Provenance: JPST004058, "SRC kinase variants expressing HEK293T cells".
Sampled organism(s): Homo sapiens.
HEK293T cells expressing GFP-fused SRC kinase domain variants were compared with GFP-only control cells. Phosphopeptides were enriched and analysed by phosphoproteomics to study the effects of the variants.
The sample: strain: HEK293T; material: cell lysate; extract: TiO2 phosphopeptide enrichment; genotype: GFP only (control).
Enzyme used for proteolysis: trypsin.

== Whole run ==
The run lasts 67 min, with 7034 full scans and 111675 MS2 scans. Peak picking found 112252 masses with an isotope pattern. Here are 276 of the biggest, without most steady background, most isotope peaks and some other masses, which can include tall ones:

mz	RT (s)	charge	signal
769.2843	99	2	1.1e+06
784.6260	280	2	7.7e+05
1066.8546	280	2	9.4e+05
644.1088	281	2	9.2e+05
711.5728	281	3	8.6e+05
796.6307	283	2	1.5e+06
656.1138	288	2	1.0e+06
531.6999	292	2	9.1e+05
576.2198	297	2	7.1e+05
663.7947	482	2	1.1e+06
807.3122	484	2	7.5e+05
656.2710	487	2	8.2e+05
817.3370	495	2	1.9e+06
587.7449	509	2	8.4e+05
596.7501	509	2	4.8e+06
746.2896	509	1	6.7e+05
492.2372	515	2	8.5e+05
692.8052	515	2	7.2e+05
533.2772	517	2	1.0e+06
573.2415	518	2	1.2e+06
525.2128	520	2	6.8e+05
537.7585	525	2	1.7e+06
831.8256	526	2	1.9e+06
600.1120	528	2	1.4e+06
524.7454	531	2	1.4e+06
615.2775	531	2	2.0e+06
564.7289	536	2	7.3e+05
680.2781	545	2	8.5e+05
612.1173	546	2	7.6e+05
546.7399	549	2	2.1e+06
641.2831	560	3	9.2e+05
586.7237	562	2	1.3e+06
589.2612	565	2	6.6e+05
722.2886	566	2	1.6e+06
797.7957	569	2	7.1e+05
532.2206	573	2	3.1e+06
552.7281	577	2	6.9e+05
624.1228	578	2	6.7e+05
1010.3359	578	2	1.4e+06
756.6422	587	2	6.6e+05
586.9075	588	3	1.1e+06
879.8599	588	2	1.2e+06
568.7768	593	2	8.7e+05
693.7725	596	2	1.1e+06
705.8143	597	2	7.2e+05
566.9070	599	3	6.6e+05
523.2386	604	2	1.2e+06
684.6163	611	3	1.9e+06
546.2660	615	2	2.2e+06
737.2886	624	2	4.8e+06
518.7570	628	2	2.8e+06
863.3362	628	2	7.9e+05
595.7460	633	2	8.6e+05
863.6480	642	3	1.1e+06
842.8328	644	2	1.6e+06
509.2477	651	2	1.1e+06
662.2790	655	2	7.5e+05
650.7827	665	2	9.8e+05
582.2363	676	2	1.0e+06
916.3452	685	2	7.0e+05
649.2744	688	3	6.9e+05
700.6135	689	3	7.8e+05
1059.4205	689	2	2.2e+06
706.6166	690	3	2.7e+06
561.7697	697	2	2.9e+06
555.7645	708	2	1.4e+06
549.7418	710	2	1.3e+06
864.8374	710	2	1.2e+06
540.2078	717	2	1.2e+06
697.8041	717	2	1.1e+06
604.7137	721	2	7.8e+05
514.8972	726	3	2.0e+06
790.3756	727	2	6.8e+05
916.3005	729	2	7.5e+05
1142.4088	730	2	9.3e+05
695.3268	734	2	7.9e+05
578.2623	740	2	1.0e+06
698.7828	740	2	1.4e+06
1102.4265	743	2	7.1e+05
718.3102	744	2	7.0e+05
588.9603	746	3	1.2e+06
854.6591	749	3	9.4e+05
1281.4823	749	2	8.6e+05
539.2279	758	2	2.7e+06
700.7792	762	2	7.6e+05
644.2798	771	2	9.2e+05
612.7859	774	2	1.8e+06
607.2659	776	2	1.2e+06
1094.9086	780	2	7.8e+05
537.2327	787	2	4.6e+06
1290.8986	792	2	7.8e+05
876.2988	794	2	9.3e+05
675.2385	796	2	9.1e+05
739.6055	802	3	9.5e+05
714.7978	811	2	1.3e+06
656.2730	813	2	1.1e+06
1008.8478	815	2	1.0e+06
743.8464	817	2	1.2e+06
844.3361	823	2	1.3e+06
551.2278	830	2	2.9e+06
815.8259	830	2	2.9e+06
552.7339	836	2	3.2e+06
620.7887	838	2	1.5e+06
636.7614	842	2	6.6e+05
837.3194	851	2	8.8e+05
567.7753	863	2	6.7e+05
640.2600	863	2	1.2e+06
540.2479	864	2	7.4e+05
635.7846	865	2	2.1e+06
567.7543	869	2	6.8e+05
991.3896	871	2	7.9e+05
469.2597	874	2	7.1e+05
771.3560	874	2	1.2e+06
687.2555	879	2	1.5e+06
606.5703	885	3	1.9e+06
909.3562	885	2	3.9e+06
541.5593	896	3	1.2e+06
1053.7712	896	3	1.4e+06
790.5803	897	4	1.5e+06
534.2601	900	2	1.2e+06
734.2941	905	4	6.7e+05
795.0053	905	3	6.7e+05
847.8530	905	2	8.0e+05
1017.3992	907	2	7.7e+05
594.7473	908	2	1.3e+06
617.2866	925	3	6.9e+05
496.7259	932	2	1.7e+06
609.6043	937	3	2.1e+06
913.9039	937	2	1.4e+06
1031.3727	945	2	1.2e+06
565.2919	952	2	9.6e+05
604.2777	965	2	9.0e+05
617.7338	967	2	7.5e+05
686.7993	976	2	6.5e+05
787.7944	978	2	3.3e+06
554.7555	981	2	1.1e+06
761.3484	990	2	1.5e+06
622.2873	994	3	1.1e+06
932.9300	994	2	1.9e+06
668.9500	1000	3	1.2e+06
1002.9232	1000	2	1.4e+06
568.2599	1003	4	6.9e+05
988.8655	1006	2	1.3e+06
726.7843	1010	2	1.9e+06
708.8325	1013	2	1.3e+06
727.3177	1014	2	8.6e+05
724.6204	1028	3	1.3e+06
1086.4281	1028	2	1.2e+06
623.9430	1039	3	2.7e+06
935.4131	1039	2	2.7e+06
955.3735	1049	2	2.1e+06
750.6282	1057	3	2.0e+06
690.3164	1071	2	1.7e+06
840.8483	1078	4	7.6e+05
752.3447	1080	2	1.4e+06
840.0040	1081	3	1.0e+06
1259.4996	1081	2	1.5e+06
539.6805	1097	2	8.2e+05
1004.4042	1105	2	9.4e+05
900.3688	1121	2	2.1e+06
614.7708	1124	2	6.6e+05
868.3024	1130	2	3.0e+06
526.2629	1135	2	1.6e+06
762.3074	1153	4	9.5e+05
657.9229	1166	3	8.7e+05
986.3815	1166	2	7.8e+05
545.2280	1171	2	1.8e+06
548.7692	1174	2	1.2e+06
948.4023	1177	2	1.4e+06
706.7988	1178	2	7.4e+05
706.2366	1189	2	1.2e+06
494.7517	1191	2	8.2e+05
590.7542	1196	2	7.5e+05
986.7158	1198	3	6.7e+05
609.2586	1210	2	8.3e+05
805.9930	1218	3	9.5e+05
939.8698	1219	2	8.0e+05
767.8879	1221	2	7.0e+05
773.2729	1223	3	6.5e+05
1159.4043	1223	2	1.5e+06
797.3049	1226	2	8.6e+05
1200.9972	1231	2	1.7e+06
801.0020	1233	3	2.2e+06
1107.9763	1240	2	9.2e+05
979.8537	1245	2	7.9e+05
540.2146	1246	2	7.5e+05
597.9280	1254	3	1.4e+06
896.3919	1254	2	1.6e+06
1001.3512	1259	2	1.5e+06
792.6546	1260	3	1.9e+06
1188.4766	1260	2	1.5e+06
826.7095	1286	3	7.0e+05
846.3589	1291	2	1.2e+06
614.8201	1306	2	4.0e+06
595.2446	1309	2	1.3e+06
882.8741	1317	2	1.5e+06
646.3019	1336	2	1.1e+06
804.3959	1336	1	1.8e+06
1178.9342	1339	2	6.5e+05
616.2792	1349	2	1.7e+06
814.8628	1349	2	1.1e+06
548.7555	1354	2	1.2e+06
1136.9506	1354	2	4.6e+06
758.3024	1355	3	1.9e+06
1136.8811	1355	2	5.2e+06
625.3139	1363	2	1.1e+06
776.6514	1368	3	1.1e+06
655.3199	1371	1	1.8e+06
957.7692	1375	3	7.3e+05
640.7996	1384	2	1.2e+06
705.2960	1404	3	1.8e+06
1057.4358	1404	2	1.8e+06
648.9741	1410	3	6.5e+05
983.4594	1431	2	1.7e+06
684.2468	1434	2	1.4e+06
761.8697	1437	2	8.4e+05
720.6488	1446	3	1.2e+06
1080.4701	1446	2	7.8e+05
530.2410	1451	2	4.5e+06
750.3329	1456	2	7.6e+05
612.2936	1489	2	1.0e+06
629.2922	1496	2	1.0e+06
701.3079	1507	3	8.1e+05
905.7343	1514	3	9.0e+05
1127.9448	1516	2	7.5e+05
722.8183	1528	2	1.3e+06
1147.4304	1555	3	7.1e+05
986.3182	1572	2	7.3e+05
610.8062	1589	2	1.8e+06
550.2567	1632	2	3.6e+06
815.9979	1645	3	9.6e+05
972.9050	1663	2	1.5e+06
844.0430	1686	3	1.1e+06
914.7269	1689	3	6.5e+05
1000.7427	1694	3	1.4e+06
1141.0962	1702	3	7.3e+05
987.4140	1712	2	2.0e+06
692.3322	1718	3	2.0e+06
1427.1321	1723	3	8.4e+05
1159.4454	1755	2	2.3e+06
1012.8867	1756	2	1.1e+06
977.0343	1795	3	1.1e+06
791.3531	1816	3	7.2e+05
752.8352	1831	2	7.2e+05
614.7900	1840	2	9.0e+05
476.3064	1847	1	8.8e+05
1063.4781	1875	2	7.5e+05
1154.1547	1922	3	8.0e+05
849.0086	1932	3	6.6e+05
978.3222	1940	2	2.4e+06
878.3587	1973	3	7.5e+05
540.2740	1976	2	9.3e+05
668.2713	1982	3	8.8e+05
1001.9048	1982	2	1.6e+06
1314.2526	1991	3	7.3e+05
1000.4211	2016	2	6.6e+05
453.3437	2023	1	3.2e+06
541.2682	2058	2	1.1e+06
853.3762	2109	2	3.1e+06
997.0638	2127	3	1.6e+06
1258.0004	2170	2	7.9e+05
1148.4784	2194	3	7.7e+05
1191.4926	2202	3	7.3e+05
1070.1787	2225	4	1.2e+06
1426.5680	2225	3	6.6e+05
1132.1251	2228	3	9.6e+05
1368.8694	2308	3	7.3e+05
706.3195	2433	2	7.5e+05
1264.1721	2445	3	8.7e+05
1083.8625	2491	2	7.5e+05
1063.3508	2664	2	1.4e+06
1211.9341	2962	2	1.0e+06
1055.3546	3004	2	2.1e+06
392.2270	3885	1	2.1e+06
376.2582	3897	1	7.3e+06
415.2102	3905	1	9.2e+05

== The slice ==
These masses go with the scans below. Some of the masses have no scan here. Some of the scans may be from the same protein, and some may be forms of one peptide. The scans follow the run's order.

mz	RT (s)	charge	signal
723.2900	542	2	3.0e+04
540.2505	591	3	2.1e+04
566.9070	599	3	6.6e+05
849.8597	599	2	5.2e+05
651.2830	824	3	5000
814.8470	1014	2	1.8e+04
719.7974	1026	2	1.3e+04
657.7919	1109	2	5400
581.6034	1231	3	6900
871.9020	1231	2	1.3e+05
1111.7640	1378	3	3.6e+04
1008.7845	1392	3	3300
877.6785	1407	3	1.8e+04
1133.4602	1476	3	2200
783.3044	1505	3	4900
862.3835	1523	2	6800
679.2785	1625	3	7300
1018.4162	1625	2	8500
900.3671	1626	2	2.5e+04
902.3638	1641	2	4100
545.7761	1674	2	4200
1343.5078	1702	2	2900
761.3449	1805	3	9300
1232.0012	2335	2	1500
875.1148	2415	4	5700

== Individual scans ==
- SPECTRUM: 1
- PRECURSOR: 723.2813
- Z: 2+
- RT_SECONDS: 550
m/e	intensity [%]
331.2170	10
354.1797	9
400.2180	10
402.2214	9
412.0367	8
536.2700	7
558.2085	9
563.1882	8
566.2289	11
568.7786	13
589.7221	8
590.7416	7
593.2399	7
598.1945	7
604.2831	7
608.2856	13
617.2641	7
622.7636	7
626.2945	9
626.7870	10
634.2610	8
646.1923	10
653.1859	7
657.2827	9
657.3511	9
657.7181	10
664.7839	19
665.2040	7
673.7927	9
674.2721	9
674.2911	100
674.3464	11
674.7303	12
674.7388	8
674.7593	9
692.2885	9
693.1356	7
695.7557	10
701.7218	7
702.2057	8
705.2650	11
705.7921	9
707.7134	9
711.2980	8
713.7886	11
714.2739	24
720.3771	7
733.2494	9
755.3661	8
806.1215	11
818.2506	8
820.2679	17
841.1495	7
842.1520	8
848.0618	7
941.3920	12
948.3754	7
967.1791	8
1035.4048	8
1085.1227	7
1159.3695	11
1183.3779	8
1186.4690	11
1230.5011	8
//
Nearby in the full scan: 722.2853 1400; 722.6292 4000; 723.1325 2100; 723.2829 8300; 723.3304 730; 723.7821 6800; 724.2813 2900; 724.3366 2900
Peak identities:
  626.2945 y5
  941.3920 y8
  593.2399 y10^2+
  820.2679 b7
  948.3754 b8
  1035.4048 b9
  400.2180 y4-98
  608.2856 y5-18
  657.3511 y6-98
  558.2085 b10-17^2+
  674.2911 precursor-98^2+
  714.2739 precursor-18^2+
Top candidate: MEEDGEEKSPS[+79.9663]K
ID confidence: more likely than not, 75%
Lower-ranked matches: MEEDGEEKS[+79.9663]PSK, less likely, 25%
The peaks do not settle the modification site.

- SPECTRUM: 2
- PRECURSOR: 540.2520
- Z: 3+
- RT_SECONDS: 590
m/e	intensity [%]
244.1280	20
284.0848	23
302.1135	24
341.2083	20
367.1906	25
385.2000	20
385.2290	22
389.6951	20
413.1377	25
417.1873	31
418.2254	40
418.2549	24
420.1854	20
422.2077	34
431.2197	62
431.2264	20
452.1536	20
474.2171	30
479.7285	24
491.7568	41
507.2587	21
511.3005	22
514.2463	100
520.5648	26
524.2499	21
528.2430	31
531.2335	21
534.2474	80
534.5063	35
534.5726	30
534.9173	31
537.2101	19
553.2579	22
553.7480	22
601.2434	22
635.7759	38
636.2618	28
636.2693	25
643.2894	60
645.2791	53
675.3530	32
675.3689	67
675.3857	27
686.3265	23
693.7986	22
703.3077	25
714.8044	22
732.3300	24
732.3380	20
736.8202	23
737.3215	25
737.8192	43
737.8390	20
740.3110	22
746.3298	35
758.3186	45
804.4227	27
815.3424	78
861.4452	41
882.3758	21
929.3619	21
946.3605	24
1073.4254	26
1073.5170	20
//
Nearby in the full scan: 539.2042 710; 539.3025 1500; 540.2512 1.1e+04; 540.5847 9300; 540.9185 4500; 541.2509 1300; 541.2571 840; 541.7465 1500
Peak identities:
  418.2254 y4
  675.3689 y6
  804.4227 y7
  861.4452 y8
  431.2197 y8^2+
  553.2579 y10^2+
  385.2000 b3
  514.2463 b4
  643.2894 b5
  758.3186 b6
  815.3424 b7
  1073.4254 b9
  537.2101 b9^2+
  736.8202 b13^2+
  422.2077 y8-18^2+
  479.7285 y9-18^2+
  367.1906 b3-18
  740.3110 b6-18
  635.7759 b11-18^2+
  636.2618 b11-17^2+
  534.2474 precursor-18^3+
  534.5726 precursor-17^3+
  737.3215 b13^2+ 13C
  737.8192 b13^2+ 13C2
Top candidate: RPMEEDGEEKSPSK
ID confidence: almost certain, 99%
Lower-ranked matches: none in contention

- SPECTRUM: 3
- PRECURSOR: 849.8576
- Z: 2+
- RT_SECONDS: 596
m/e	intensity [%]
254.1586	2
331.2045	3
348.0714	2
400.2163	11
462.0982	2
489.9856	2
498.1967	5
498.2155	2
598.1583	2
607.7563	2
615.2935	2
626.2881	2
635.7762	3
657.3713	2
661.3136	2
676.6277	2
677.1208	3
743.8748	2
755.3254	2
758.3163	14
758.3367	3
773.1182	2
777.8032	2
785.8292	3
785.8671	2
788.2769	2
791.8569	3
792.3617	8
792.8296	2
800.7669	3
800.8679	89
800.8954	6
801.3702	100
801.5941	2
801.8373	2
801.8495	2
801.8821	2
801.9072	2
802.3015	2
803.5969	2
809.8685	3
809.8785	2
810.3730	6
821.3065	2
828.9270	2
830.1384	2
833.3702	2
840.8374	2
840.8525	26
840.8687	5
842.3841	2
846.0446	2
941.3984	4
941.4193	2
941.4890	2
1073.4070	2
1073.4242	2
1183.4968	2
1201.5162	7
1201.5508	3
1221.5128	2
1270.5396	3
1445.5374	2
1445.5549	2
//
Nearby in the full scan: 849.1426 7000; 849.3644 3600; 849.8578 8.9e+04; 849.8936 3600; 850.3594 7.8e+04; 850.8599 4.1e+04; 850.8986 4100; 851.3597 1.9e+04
Compared with scan 2, this peptide measures about 79.97 Da heavier. Recurring here: that scan's b6 and b9. Moved by the same mass: that scan's y4 to 498.1967, y6 to 755.3254, y8 to 941.3984.
Peak identities:
  498.1967 y4
  626.2881 y5
  755.3254 y6
  941.3984 y8
  1445.5549 y12
  254.1586 b2
  758.3163 b6
  1073.4242 b9
  1201.5162 b10
  400.2163 y4-98
  1183.4968 b10-18
  1270.5396 b11-98
  635.7762 b11-98^2+
  800.8679 precursor-98^2+
  840.8525 precursor-18^2+
  801.3702 precursor-98^2+ 13C
Top candidate: RPMEEDGEEKS[+79.9663]PSK
ID confidence: highly likely, 85%
Lower-ranked matches: none in contention

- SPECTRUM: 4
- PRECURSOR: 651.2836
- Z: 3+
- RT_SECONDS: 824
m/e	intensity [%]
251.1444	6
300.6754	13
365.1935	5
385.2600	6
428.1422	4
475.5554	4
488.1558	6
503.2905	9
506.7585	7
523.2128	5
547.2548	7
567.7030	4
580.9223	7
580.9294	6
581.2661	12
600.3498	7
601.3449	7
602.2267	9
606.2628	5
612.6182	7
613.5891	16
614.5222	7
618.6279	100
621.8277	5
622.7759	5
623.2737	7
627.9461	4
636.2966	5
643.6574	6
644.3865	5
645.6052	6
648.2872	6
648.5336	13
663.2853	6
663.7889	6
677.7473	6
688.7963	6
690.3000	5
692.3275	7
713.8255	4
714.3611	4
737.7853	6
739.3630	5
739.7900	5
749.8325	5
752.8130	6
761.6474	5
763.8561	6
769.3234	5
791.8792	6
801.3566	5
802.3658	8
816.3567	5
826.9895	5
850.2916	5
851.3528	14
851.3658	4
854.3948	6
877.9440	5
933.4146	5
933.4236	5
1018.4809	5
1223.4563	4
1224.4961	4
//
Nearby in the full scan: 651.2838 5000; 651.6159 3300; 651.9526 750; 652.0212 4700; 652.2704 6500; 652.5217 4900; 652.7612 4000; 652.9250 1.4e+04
Peak identities:
  503.2905 y4
  600.3498 y5
  300.6754 y5^2+
  365.1935 y6^2+
  737.7853 y13^2+
  851.3528 y15^2+
  613.5891 y16^3+
  739.3630 b7
  854.3948 b8
  1223.4563 b11
  688.7963 y13-98^2+
  802.3658 y15-98^2+
  618.6279 precursor-98^3+
  645.6052 precursor-17^3+
Top candidate: IHVQSSSDS[+79.9663]SDEPAEKR
ID confidence: less likely, 30%
Lower-ranked matches: IHVQSSSDSS[+79.9663]DEPAEKR, less likely, 25%; IHVQS[+79.9663]SSDSSDEPAEKR, less likely, 15%; IHVQSSS[+79.9663]DSSDEPAEKR, less likely, 10%
The peaks do not settle the modification site.

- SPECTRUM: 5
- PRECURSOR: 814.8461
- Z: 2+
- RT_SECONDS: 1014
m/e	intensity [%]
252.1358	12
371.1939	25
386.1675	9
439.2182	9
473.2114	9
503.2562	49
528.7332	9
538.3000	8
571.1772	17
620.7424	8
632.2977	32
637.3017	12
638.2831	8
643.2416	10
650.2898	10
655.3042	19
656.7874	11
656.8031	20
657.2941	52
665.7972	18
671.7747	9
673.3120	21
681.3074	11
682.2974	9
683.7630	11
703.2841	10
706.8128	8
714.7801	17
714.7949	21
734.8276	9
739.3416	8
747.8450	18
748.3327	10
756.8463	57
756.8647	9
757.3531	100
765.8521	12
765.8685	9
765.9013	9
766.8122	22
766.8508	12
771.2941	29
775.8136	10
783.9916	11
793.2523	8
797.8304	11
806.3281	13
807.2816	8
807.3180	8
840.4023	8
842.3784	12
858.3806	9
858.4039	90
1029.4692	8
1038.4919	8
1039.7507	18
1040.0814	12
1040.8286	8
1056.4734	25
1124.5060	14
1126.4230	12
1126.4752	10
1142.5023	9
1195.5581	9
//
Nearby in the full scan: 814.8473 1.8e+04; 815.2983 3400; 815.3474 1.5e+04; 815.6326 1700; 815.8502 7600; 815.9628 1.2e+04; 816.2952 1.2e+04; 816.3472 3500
Peak identities:
  503.2562 y4
  632.2977 y5
  858.4039 y7
  620.7424 y10^2+
  714.7801 y12^2+
  643.2416 b6
  771.2941 b7
  1126.4230 b10
  665.7972 y12-98^2+
  371.1939 b4-18
  673.3120 b7-98
  1142.5023 b11-98
  765.8521 precursor-98^2+
  806.3281 precursor-17^2+
Top candidate: TVSTSS[+79.9663]QPEENVDR
ID confidence: about even, 50%
Lower-ranked matches: TVSTS[+79.9663]SQPEENVDR, about even, 45%
The peaks do not settle the modification site.

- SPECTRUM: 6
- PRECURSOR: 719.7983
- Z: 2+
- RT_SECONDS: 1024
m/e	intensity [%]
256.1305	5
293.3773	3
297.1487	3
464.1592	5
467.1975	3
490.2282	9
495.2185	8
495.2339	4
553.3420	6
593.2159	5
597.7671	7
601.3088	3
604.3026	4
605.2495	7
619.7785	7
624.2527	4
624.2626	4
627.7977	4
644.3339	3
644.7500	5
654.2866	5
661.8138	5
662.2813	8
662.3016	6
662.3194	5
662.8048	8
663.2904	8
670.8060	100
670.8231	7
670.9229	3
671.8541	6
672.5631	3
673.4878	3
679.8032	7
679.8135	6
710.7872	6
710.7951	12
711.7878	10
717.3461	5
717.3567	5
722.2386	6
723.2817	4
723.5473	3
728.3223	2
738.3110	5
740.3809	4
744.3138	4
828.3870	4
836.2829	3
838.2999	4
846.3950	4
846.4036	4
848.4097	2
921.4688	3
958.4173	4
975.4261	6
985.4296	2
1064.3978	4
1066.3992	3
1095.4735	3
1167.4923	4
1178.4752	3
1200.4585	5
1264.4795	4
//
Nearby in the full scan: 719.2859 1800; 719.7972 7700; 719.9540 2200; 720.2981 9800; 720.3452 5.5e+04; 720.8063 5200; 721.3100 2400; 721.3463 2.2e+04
Peak identities:
  490.2282 y4
  717.3567 y6
  846.3950 y7
  975.4261 y8
  464.1592 b4
  722.2386 b6
  836.2829 b7
  1064.3978 b9
  1264.4795 b11
  828.3870 y7-18
  958.4173 y8-17
  495.2185 b5-98
  624.2626 b6-98
  738.3110 b7-98
  1095.4735 b10-98
  670.8060 precursor-98^2+
  710.7872 precursor-18^2+
Top candidate: [-17.0265]-QKGS[+79.9663]EENLDEAR
ID confidence: almost certain, 99%
Lower-ranked matches: none in contention

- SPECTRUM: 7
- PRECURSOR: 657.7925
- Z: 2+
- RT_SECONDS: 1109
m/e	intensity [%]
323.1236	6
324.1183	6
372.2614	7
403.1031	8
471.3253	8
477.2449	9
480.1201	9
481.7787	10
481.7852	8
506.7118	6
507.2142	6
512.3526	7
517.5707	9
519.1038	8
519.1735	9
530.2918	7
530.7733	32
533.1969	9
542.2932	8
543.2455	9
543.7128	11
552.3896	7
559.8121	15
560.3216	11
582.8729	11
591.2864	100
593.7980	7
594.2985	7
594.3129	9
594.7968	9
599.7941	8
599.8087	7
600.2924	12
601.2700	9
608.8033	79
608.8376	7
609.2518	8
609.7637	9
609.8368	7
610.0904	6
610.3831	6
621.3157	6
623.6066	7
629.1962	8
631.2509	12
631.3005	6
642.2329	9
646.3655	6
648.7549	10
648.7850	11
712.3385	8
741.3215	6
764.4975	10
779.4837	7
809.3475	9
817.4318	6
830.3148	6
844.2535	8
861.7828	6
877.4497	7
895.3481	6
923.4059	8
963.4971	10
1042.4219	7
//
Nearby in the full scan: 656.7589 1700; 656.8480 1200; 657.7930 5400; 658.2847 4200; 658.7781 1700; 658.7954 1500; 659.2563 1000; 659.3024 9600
Peak identities:
  372.2614 y3
  471.3253 y4
  963.4971 y8
  530.7733 y9^2+
  844.2535 b7
  481.7852 y9-98^2+
  608.8033 precursor-98^2+
  648.7850 precursor-18^2+
Top candidate: SS[+79.9663]PS[+79.9663]PEVVKPK
ID confidence: about even, 60%
Lower-ranked matches: S[+79.9663]SPS[+79.9663]PEVVKPK, less likely, 25%
The peaks do not settle the modification site.

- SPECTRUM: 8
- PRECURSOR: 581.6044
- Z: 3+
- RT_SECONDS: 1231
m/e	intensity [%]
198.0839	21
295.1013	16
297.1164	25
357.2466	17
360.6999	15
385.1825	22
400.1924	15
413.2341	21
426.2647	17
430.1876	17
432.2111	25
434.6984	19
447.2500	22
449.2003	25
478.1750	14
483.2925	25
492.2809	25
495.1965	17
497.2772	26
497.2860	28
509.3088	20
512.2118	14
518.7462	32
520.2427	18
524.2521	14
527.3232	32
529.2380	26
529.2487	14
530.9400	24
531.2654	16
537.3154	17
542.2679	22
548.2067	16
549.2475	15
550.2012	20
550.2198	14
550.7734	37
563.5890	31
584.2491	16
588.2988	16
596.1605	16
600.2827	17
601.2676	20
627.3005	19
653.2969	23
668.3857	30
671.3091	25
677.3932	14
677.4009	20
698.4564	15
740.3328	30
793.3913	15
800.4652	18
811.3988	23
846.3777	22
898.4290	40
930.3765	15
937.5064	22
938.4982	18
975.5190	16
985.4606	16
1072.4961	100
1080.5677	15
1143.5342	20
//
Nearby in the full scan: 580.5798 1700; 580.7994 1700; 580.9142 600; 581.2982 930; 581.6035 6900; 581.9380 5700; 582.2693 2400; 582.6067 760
Peak identities:
  357.2466 y3
  524.2521 y4
  811.3988 y7
  898.4290 y8
  985.4606 y9
  1072.4961 y10
  1143.5342 y11
  529.2380 b5
  600.2827 b6
  671.3091 b7
  426.2647 y4-98
  527.3232 y5-98
  793.3913 y7-18
  800.4652 y8-98
  297.1164 b3-17
  512.2118 b5-17
  653.2969 b7-18
  740.3328 b8-18
Top candidate: QGQSQAASSSSVTS[+79.9663]PIK
ID confidence: almost certain, 98%
Lower-ranked matches: none in contention

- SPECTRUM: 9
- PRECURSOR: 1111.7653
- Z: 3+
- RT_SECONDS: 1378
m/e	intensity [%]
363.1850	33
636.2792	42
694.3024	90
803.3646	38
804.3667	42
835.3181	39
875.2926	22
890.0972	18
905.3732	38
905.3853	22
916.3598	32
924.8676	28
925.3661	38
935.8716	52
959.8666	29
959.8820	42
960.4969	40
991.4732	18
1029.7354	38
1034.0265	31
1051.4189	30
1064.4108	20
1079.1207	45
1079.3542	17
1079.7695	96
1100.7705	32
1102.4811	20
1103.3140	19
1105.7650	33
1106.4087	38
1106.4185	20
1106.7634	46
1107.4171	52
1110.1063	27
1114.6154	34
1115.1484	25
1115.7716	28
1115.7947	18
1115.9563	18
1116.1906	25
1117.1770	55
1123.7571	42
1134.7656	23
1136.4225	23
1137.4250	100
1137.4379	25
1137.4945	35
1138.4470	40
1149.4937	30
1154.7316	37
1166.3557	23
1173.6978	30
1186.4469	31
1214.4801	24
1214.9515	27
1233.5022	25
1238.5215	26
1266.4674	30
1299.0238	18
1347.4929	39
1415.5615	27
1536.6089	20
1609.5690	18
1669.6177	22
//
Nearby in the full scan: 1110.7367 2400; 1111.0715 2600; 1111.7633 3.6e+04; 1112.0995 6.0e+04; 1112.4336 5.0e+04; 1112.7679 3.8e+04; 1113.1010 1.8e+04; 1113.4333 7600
Peak identities:
  363.1850 y3
  803.3646 y6
  1233.5022 y12
  694.3024 y14^2+
  916.3598 y17^2+
  959.8666 y18^2+
  1051.4189 b10
  1214.4801 b11
  1415.5615 b13
  1136.4225 b22^2+
  1347.4929 b26^2+
  924.8676 b17-98^2+
  1115.9563 b23-98^2+
  1079.1207 precursor-98^3+
  1105.7650 precursor-18^3+
  925.3661 b17-98^2+ 13C
Top candidate: GYNHGQGSYSYSNSYNS[+79.9663]PGGGGGSDYNYESK
ID confidence: about even, 55%
Lower-ranked matches: GYNHGQGSYSYSNS[+79.9663]YNSPGGGGGSDYNYESK, less likely, 20%; GYNHGQGSYSYSNSY[+79.9663]NSPGGGGGSDYNYESK, less likely, 10%
The peaks do not settle the modification site.

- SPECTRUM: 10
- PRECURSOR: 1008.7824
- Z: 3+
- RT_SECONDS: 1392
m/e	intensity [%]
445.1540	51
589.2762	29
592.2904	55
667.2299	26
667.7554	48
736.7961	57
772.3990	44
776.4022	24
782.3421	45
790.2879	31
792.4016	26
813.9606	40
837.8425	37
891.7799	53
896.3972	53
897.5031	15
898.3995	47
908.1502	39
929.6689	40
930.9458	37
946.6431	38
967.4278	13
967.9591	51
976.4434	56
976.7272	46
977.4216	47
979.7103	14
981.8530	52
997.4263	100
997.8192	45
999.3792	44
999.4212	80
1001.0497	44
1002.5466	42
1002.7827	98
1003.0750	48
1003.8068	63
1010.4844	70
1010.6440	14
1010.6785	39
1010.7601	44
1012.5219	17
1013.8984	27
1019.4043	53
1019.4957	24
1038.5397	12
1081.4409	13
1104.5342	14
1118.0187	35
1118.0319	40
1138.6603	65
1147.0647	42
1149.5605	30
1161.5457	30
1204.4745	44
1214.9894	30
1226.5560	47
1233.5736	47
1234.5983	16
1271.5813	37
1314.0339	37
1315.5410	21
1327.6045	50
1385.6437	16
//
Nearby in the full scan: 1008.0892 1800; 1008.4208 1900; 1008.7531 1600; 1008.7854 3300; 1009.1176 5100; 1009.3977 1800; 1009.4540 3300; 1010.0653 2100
Peak identities:
  1233.5736 y11
  1118.0319 y20^2+
  1161.5457 y21^2+
  790.2879 b7
  1315.5410 b12
  896.3972 b16^2+
  772.3990 y7-18
  837.8425 b15-18^2+
  1002.7827 precursor-18^3+
Top candidate: EQDNSESPNGRTS[+79.9663]PLVSQNNEQGSTLR
ID confidence: about even, 45%
Lower-ranked matches: EQDNSESPNGRTSPLVSQNNEQGS[+79.9663]TLR, less likely, 10%
The peaks do not settle the modification site.

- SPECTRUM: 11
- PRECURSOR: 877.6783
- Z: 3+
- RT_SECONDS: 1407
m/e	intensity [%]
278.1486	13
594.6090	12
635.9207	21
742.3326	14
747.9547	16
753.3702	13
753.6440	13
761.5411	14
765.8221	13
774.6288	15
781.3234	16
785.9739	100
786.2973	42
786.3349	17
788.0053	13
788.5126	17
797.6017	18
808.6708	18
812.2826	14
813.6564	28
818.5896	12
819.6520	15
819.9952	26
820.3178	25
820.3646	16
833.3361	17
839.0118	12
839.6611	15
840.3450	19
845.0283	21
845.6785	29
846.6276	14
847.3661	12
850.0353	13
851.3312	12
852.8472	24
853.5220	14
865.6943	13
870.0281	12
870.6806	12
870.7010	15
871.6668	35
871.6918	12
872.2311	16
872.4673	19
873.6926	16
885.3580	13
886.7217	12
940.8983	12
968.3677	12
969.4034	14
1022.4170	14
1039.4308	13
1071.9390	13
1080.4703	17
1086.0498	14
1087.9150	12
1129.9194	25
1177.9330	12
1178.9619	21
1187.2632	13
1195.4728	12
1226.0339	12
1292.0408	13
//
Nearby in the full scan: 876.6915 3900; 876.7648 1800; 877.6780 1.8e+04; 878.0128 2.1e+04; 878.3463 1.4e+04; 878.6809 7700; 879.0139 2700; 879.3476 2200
Peak identities: no assignments
Top candidate: no reliable match

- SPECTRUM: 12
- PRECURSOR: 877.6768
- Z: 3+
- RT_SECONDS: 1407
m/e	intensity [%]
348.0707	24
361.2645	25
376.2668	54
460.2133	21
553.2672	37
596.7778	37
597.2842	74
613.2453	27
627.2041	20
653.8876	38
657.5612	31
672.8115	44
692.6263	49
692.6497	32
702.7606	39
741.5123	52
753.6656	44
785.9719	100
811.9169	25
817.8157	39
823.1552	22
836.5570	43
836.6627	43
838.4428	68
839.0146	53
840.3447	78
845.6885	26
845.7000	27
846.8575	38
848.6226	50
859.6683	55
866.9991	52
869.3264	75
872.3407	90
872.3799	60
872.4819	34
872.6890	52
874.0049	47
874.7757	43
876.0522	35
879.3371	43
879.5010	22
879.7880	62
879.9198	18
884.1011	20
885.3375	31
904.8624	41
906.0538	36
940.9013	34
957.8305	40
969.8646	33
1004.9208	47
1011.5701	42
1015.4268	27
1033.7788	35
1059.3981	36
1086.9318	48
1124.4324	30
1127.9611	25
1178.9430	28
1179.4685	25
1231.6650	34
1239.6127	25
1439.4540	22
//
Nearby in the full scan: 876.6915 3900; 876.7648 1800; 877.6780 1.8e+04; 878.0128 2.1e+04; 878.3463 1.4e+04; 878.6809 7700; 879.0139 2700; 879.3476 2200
Peak identities: no assignments
Top candidate: none found

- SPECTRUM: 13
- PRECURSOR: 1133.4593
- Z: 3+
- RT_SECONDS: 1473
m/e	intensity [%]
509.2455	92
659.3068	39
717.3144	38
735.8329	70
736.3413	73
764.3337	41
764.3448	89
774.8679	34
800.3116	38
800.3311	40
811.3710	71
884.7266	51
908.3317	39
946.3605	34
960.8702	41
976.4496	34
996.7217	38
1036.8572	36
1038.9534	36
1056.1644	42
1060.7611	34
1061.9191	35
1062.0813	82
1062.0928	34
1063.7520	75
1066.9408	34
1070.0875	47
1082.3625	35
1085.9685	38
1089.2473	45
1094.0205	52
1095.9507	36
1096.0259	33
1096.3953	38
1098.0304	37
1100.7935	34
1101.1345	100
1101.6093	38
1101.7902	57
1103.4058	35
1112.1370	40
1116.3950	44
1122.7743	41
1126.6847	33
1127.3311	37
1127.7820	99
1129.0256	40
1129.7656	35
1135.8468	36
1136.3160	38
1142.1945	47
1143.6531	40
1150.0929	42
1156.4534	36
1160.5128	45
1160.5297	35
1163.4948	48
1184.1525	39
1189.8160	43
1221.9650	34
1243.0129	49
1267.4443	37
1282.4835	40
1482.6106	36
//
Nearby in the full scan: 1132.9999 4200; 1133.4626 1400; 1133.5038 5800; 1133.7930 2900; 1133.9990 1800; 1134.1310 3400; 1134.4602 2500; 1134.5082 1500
Peak identities:
  509.2455 y5
  811.3710 y8
  735.8329 y14^2+
  764.3448 y15^2+
  1038.9534 y20^2+
  1243.0129 y24^2+
  800.3116 b7
  1100.7935 precursor-98^3+
  1127.7820 precursor-17^3+
  736.3413 y14^2+ 13C
  1101.1345 precursor-98^3+ 13C
Top candidate: GYSQSNYNS[+79.9663]PGSGQNYSGPPSSYQSSQGGYGR
ID confidence: less likely, 30%
Lower-ranked matches: GYSQSNY[+79.9663]NSPGSGQNYSGPPSSYQSSQGGYGR, less likely, 10%; GY[+79.9663]SQSNYNSPGSGQNYSGPPSSYQSSQGGYGR, less likely, 5%
The peaks do not settle the modification site.

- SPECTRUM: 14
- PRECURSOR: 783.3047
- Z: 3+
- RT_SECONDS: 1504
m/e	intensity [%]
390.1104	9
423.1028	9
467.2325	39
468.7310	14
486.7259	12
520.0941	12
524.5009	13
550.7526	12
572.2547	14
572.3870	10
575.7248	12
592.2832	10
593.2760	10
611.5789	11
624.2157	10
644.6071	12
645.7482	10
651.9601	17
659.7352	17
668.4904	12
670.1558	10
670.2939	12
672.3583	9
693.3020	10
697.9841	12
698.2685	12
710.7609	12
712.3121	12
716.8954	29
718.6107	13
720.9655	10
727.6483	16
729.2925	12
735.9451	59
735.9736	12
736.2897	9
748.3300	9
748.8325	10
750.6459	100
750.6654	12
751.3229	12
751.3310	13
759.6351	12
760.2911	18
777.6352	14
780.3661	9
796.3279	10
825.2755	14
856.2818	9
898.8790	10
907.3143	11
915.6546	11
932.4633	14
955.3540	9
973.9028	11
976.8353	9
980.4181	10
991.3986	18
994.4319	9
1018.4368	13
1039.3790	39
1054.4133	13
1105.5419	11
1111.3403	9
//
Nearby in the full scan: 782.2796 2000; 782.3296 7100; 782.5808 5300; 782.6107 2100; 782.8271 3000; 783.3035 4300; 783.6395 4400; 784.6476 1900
Peak identities:
  592.2832 y5
  932.4633 y9
  898.8790 y17^2+
  1039.3790 y20^2+
  735.9451 y22^3+
  825.2755 b10
  907.3143 b20^2+
  670.2939 y13-17^2+
  1054.4133 y22-98^2+
  624.2157 b14-98^2+
  659.7352 b15-98^2+
  750.6459 precursor-98^3+
  777.6352 precursor-17^3+
Top candidate: AAGAGGS[+79.9663]GSES[+79.9663]DHTAPSGVGSSWR
ID confidence: less likely, 25%
Lower-ranked matches: AAGAGGS[+79.9663]GS[+79.9663]ESDHTAPSGVGSSWR, less likely, 20%; AAGAGGS[+79.9663]GSESDHT[+79.9663]APSGVGSSWR, less likely, 20%; AAGAGGSGS[+79.9663]ES[+79.9663]DHTAPSGVGSSWR, less likely, 10%
The peaks do not settle the modification site.

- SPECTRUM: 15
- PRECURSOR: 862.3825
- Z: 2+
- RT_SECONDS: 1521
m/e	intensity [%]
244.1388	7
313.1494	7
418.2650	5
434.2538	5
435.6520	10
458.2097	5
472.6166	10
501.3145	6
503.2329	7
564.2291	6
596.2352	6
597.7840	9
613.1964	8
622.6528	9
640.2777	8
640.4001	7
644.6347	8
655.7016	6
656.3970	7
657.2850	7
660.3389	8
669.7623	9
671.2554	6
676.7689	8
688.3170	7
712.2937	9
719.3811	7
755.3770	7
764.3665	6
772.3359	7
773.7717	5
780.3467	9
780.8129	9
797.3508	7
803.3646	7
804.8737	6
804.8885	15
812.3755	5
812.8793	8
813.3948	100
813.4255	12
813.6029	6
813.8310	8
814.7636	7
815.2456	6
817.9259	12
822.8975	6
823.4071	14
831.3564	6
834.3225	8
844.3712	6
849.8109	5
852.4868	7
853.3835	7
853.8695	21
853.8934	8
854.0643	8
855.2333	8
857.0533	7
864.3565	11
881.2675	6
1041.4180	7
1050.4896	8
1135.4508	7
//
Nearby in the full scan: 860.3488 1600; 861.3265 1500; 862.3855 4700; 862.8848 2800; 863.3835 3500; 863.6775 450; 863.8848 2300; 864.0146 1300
Peak identities:
  434.2538 y4
  244.1388 b2
  613.1964 b5
  435.6520 b7^2+
  564.2291 b10^2+
  772.3359 b7-98
  640.2777 b12-98^2+
  780.8129 b14-17^2+
  813.3948 precursor-98^2+
  853.3835 precursor-18^2+
  853.8695 precursor-17^2+
Top candidate: RSS[+79.9663]SDEQGLSYSSLK
ID confidence: less likely, 35%
Lower-ranked matches: RSSS[+79.9663]DEQGLSYSSLK, less likely, 30%; RS[+79.9663]SSDEQGLSYSSLK, less likely, 20%
The peaks do not settle the modification site.

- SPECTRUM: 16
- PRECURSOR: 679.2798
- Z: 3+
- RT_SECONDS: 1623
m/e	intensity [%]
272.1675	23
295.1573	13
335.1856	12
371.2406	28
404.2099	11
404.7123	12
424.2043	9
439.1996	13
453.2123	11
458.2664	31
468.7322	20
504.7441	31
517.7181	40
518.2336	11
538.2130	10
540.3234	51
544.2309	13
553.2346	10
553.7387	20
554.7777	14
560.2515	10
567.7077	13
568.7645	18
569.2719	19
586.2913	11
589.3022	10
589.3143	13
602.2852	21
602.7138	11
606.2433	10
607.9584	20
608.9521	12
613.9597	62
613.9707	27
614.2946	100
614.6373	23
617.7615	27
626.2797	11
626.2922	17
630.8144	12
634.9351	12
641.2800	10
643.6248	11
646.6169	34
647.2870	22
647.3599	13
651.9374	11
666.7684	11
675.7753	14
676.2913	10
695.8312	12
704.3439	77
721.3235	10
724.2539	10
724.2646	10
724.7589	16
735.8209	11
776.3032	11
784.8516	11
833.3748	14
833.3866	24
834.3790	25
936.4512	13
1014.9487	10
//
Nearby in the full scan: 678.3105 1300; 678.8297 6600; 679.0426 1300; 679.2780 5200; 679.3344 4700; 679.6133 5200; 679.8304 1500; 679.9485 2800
Peak identities:
  272.1675 y2
  371.2406 y3
  458.2664 y4
  589.3143 y5
  295.1573 y5^2+
  704.3439 y6
  833.3866 y7
  540.3234 b5
  335.1856 b6^2+
  724.2646 b12^2+
  517.7181 b9-98^2+
  553.2346 b10-98^2+
  617.7615 b11-98^2+
  646.6169 precursor-98^3+
Top candidate: RLAAQES[+79.9663]S[+79.9663]EAEDMSVPR
ID confidence: almost certain, 99%
Lower-ranked matches: none in contention

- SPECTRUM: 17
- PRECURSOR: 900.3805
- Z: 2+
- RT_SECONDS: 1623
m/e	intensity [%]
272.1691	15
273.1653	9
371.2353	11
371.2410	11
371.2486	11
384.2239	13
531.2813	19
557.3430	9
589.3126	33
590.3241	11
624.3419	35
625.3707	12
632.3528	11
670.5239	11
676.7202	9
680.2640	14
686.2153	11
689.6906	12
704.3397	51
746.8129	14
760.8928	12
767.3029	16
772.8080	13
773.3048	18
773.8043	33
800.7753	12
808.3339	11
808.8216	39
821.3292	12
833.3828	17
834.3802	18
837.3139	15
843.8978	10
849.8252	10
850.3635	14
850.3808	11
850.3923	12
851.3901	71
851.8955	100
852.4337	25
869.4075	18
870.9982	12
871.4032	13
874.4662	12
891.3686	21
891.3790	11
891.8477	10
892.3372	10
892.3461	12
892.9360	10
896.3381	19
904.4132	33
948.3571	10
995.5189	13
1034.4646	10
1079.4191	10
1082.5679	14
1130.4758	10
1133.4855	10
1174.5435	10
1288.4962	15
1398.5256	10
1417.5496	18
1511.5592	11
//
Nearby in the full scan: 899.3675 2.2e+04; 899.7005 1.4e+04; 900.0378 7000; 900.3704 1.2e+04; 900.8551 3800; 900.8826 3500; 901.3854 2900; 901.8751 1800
Against scan 16, this peptide measures about 236.07 Da lighter. Recurring here: scan 16's y2, y3, y5, y6 and y7.
Peak identities:
  272.1691 y2
  371.2410 y3
  589.3126 y5
  704.3397 y6
  833.3828 y7
  904.4132 y8
  772.8080 y13^2+
  384.2239 b4
  680.2640 b6
  767.3029 b7
  896.3381 b8
  1398.5256 y12-18
  869.4075 b9-98
  1511.5592 b14-17
  851.3901 precursor-98^2+
  891.3790 precursor-18^2+
  773.3048 y13^2+ 13C
  773.8043 y13^2+ 13C2
  851.8955 precursor-98^2+ 13C
Top candidate: LAAQES[+79.9663]SEAEDMSVPR
ID confidence: more likely than not, 80%
Lower-ranked matches: LAAQESS[+79.9663]EAEDMSVPR, less likely, 20%
The peaks do not settle the modification site.

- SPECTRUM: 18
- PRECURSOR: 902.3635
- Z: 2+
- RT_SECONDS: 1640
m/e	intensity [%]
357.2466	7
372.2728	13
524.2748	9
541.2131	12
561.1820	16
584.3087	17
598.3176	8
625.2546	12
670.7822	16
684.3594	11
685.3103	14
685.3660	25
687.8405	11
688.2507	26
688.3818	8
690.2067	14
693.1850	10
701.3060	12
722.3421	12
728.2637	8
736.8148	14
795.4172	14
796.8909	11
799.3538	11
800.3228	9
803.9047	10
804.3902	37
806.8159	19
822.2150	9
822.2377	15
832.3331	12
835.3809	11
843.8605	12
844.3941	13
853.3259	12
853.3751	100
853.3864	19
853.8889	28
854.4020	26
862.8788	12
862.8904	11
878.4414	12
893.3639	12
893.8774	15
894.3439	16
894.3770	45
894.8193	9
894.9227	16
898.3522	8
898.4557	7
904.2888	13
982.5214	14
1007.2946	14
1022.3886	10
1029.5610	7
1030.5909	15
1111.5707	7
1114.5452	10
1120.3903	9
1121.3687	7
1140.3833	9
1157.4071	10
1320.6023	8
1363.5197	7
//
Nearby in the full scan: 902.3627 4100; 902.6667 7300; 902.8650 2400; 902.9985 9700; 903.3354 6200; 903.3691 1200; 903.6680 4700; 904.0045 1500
Peak identities:
  684.3594 y6
  982.5214 y9
  1111.5707 y10
  822.2150 b6
  1007.2946 b8
  1120.3903 b9
  1022.3886 b9-98
  853.3751 precursor-98^2+
  893.3639 precursor-18^2+
Top candidate: RSS[+79.9663]S[+79.9663]DEQGLSYSSLK
ID confidence: less likely, 30%
Lower-ranked matches: RS[+79.9663]SS[+79.9663]DEQGLSYSSLK, less likely, 30%; RS[+79.9663]S[+79.9663]SDEQGLSYSSLK, less likely, 30%
The peaks do not settle the modification site.

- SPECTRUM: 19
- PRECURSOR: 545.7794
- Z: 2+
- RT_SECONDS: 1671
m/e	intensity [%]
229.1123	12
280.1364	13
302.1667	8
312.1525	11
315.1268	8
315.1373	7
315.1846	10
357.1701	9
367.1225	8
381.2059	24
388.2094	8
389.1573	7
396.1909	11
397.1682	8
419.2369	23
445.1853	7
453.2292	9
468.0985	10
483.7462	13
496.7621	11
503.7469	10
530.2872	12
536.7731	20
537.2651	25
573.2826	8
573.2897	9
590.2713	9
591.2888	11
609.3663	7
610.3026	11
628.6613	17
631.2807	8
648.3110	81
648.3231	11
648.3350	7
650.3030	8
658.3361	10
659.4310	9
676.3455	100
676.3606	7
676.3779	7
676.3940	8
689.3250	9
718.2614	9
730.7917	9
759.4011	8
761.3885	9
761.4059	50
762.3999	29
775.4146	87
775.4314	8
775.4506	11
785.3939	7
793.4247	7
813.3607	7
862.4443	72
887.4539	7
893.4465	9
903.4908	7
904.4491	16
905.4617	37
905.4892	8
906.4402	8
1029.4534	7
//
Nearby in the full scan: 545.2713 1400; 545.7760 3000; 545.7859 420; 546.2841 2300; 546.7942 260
Peak identities:
  591.2888 y5
  648.3110 y6
  761.4059 y7
  381.2059 y7^2+
  862.4443 y8
  631.2807 y6-17
  312.1525 b3-18
  302.1667 a3
  536.7731 precursor-18^2+
  537.2651 precursor-17^2+
  445.1853 internal-GQMQ
Top candidate: DLTIGQMQGK
ID confidence: highly likely, 90%
Lower-ranked matches: none in contention

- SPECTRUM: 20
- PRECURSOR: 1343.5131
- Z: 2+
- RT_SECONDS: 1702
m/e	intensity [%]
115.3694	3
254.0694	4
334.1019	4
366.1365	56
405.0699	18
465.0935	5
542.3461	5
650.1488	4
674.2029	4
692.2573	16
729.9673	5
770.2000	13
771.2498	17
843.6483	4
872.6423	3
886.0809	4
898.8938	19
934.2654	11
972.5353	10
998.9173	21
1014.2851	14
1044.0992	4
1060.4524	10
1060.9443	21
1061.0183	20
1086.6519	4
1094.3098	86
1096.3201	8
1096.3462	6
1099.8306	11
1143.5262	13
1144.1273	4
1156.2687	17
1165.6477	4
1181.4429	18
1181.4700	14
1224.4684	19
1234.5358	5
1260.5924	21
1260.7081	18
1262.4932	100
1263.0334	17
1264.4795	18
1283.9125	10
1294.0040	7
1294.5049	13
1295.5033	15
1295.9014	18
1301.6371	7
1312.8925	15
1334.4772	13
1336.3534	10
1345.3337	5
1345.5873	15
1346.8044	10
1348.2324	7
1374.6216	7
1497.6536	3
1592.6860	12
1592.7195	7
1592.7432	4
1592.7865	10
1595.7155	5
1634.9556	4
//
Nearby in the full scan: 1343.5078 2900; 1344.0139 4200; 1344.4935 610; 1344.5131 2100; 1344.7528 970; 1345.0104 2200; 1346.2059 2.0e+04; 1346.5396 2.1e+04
Peak identities: no assignments
Top candidate: unknown

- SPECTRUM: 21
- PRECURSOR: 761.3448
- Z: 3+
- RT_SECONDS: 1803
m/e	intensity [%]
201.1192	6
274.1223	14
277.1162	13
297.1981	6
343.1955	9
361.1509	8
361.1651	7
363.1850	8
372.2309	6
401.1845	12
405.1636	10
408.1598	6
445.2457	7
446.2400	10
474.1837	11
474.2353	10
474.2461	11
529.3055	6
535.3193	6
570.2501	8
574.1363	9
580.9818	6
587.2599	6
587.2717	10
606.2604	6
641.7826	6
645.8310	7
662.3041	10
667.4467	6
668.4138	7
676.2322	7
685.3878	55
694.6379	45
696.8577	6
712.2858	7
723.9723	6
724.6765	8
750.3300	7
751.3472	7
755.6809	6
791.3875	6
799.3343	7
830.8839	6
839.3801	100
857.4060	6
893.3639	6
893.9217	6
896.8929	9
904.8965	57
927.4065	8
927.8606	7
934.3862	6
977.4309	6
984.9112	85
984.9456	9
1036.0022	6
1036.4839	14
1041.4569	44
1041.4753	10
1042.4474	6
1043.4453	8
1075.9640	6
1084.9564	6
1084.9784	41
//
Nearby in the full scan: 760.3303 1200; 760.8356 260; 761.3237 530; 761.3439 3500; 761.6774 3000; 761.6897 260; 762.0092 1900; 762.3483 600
Peak identities:
  363.1850 y3
  685.3878 y6
  343.1955 y6^2+
  839.3801 y14^2+
  904.8965 y15^2+
  984.9112 y16^2+
  1041.4569 y17^2+
  694.6379 y17^3+
  1084.9784 y18^2+
  474.2353 b4
  1036.0022 y18-98^2+
  1075.9640 y18-18^2+
  587.2717 b5-18
  446.2400 a4
  755.6809 precursor-17^3+
  274.1223 internal-LC[+57.0215]
  361.1509 internal-SLC[+57.0215]
  405.1636 internal-LC[+57.0215]M
  570.2501 internal-PESQQ
Top candidate: ISLC[+57.0215]MPESQQQNT[+79.9663]PPKSEK
ID confidence: highly likely, 85%
Lower-ranked matches: ISLC[+57.0215]MPES[+79.9663]QQQNTPPKSEK, less likely, 5%
The peaks do not settle the modification site.

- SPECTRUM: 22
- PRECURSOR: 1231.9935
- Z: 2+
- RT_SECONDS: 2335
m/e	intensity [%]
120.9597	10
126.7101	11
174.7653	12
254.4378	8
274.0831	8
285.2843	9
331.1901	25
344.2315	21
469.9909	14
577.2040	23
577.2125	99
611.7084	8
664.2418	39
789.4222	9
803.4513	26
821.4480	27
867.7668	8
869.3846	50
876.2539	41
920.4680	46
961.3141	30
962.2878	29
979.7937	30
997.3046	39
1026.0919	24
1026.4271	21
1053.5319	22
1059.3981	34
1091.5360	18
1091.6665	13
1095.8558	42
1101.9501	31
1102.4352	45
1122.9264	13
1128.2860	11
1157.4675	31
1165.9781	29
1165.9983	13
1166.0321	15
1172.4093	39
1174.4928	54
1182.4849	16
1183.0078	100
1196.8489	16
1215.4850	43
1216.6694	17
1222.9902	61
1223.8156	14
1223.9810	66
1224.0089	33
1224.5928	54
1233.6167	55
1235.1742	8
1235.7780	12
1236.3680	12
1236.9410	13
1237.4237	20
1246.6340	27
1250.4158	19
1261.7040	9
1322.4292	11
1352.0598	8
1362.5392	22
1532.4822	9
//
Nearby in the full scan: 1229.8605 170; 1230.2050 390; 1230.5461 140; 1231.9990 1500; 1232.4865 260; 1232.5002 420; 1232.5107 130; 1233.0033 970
Peak identities:
  577.2125 y5
  664.2418 y6
  1532.4822 y13
  803.4513 b6
  1165.9781 b19^2+
  1157.4675 b19-17^2+
  1183.0078 precursor-98^2+
  1222.9902 precursor-18^2+
Top candidate: KFVEWLQNAEEES[+79.9663]ESEGEEN
ID confidence: highly likely, 85%
Lower-ranked matches: none in contention

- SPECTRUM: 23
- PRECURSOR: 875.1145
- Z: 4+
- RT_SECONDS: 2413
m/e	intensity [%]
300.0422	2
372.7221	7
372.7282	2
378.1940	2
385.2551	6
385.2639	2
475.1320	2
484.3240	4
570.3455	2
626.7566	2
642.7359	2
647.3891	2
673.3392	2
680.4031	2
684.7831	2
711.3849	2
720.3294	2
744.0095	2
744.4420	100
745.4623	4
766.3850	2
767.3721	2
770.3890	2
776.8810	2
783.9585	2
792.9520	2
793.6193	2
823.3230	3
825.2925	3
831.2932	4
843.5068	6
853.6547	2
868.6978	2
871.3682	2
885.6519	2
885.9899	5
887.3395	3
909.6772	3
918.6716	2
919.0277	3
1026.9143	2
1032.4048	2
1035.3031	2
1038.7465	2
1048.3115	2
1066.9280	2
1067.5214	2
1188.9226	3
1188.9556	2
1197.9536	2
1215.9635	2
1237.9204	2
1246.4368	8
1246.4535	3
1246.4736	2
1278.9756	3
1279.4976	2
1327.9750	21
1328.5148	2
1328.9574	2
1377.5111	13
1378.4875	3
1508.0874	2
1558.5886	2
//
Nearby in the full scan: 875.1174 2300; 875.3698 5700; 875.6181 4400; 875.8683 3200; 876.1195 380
Peak identities:
  385.2551 y3
  484.3240 y4
  647.3891 y5
  744.4420 y6
  372.7221 y6^2+
  843.5068 y7
  887.3395 b16^2+
  1188.9226 b21^2+
  792.9520 b21^3+
  1246.4368 b22^2+
  831.2932 b22^3+
  1327.9750 b23^2+
  885.6519 b23^3+
  1377.5111 b24^2+
  918.6716 b24^3+
  1237.9204 b22-17^2+
  1278.9756 b23-98^2+
  1328.5148 b24-98^2+
  1508.0874 b27-98^2+
  475.1320 internal-DEDD
  885.9899 b23^3+ 13C
Top candidate: ART[+79.9663]DEVPAGGSRS[+79.9663]EAEDEDDEDYVPYVPLR
ID confidence: less likely, 35%
Lower-ranked matches: ARTDEVPAGGS[+79.9663]RS[+79.9663]EAEDEDDEDYVPYVPLR, less likely, 25%; ART[+79.9663]DEVPAGGS[+79.9663]RSEAEDEDDEDYVPYVPLR, less likely, 25%
The peaks do not settle the modification site.

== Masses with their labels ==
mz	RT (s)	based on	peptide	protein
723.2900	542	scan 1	MEEDGEEKSPS[+79.9663]K (site uncertain)	ILF3
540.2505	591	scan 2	RPMEEDGEEKSPSK	ILF3
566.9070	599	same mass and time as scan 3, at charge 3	RPMEEDGEEKS[+79.9663]PSK	ILF3
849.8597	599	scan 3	RPMEEDGEEKS[+79.9663]PSK	ILF3
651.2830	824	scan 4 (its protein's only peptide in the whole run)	IHVQSSSDS[+79.9663]SDEPAEKR (only a guess)	ARB2A, if the peptide is right (rests on one peptide)
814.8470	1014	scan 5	TVSTSS[+79.9663]QPEENVDR (site uncertain)	ABL2
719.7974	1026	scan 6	[-17.0265]-QKGS[+79.9663]EENLDEAR	ADD1
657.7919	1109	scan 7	SS[+79.9663]PS[+79.9663]PEVVKPK (site uncertain)	JMJD1C
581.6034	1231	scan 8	QGQSQAASSSSVTS[+79.9663]PIK	CCNT2
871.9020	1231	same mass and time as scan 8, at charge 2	QGQSQAASSSSVTS[+79.9663]PIK	CCNT2
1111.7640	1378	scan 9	GYNHGQGSYSYSNSYNS[+79.9663]PGGGGGSDYNYESK (site uncertain)	ILF3
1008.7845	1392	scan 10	EQDNSESPNGRTS[+79.9663]PLVSQNNEQGSTLR (only a guess)	JMJD1C, if the peptide is right
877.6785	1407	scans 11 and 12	not assigned	-
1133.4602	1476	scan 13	GYSQSNYNS[+79.9663]PGSGQNYSGPPSSYQSSQGGYGR (only a guess)	ILF3, if the peptide is right
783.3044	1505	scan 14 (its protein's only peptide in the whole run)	AAGAGGS[+79.9663]GSES[+79.9663]DHTAPSGVGSSWR (only a guess)	DVL1, if the peptide is right (rests on one peptide)
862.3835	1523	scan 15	RSS[+79.9663]SDEQGLSYSSLK (site uncertain)	IL1RAP
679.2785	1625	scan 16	RLAAQES[+79.9663]S[+79.9663]EAEDMSVPR	WASHC2C
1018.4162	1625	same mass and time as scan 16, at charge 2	RLAAQES[+79.9663]S[+79.9663]EAEDMSVPR	WASHC2C
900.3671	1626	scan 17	LAAQES[+79.9663]SEAEDMSVPR (site uncertain)	WASHC2C
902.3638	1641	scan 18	RSS[+79.9663]S[+79.9663]DEQGLSYSSLK (site uncertain)	IL1RAP
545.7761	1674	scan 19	DLTIGQMQGK	PPME1
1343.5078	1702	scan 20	not assigned	-
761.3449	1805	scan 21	ISLC[+57.0215]MPESQQQNT[+79.9663]PPKSEK (site uncertain)	JMJD1C
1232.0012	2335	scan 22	KFVEWLQNAEEES[+79.9663]ESEGEEN	BZW2
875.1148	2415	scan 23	ART[+79.9663]DEVPAGGSRS[+79.9663]EAEDEDDEDYVPYVPLR (site uncertain)	DDX41

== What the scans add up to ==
- Scans 1, 2, 3 and 9: 3 peptides of Interleukin enhancer-binding factor 3 (ILF3, Q12906). These scans cover residues 372-385 and 776-806 of its 894 residues. Scan 13 may belong here too.
- Scans 7 and 21: 2 peptides of Probable JmjC domain-containing histone demethylation protein 2C (JMJD1C, Q15652). These scans cover residues 638-648 and 1966-1984 of its 2540 residues. Scan 10 may belong here too.
- Scans 16 and 17: 2 peptides of WASH complex subunit 2C (WASHC2C, Q9Y4E1). These scans cover residues 1047-1063 of its 1341 residues.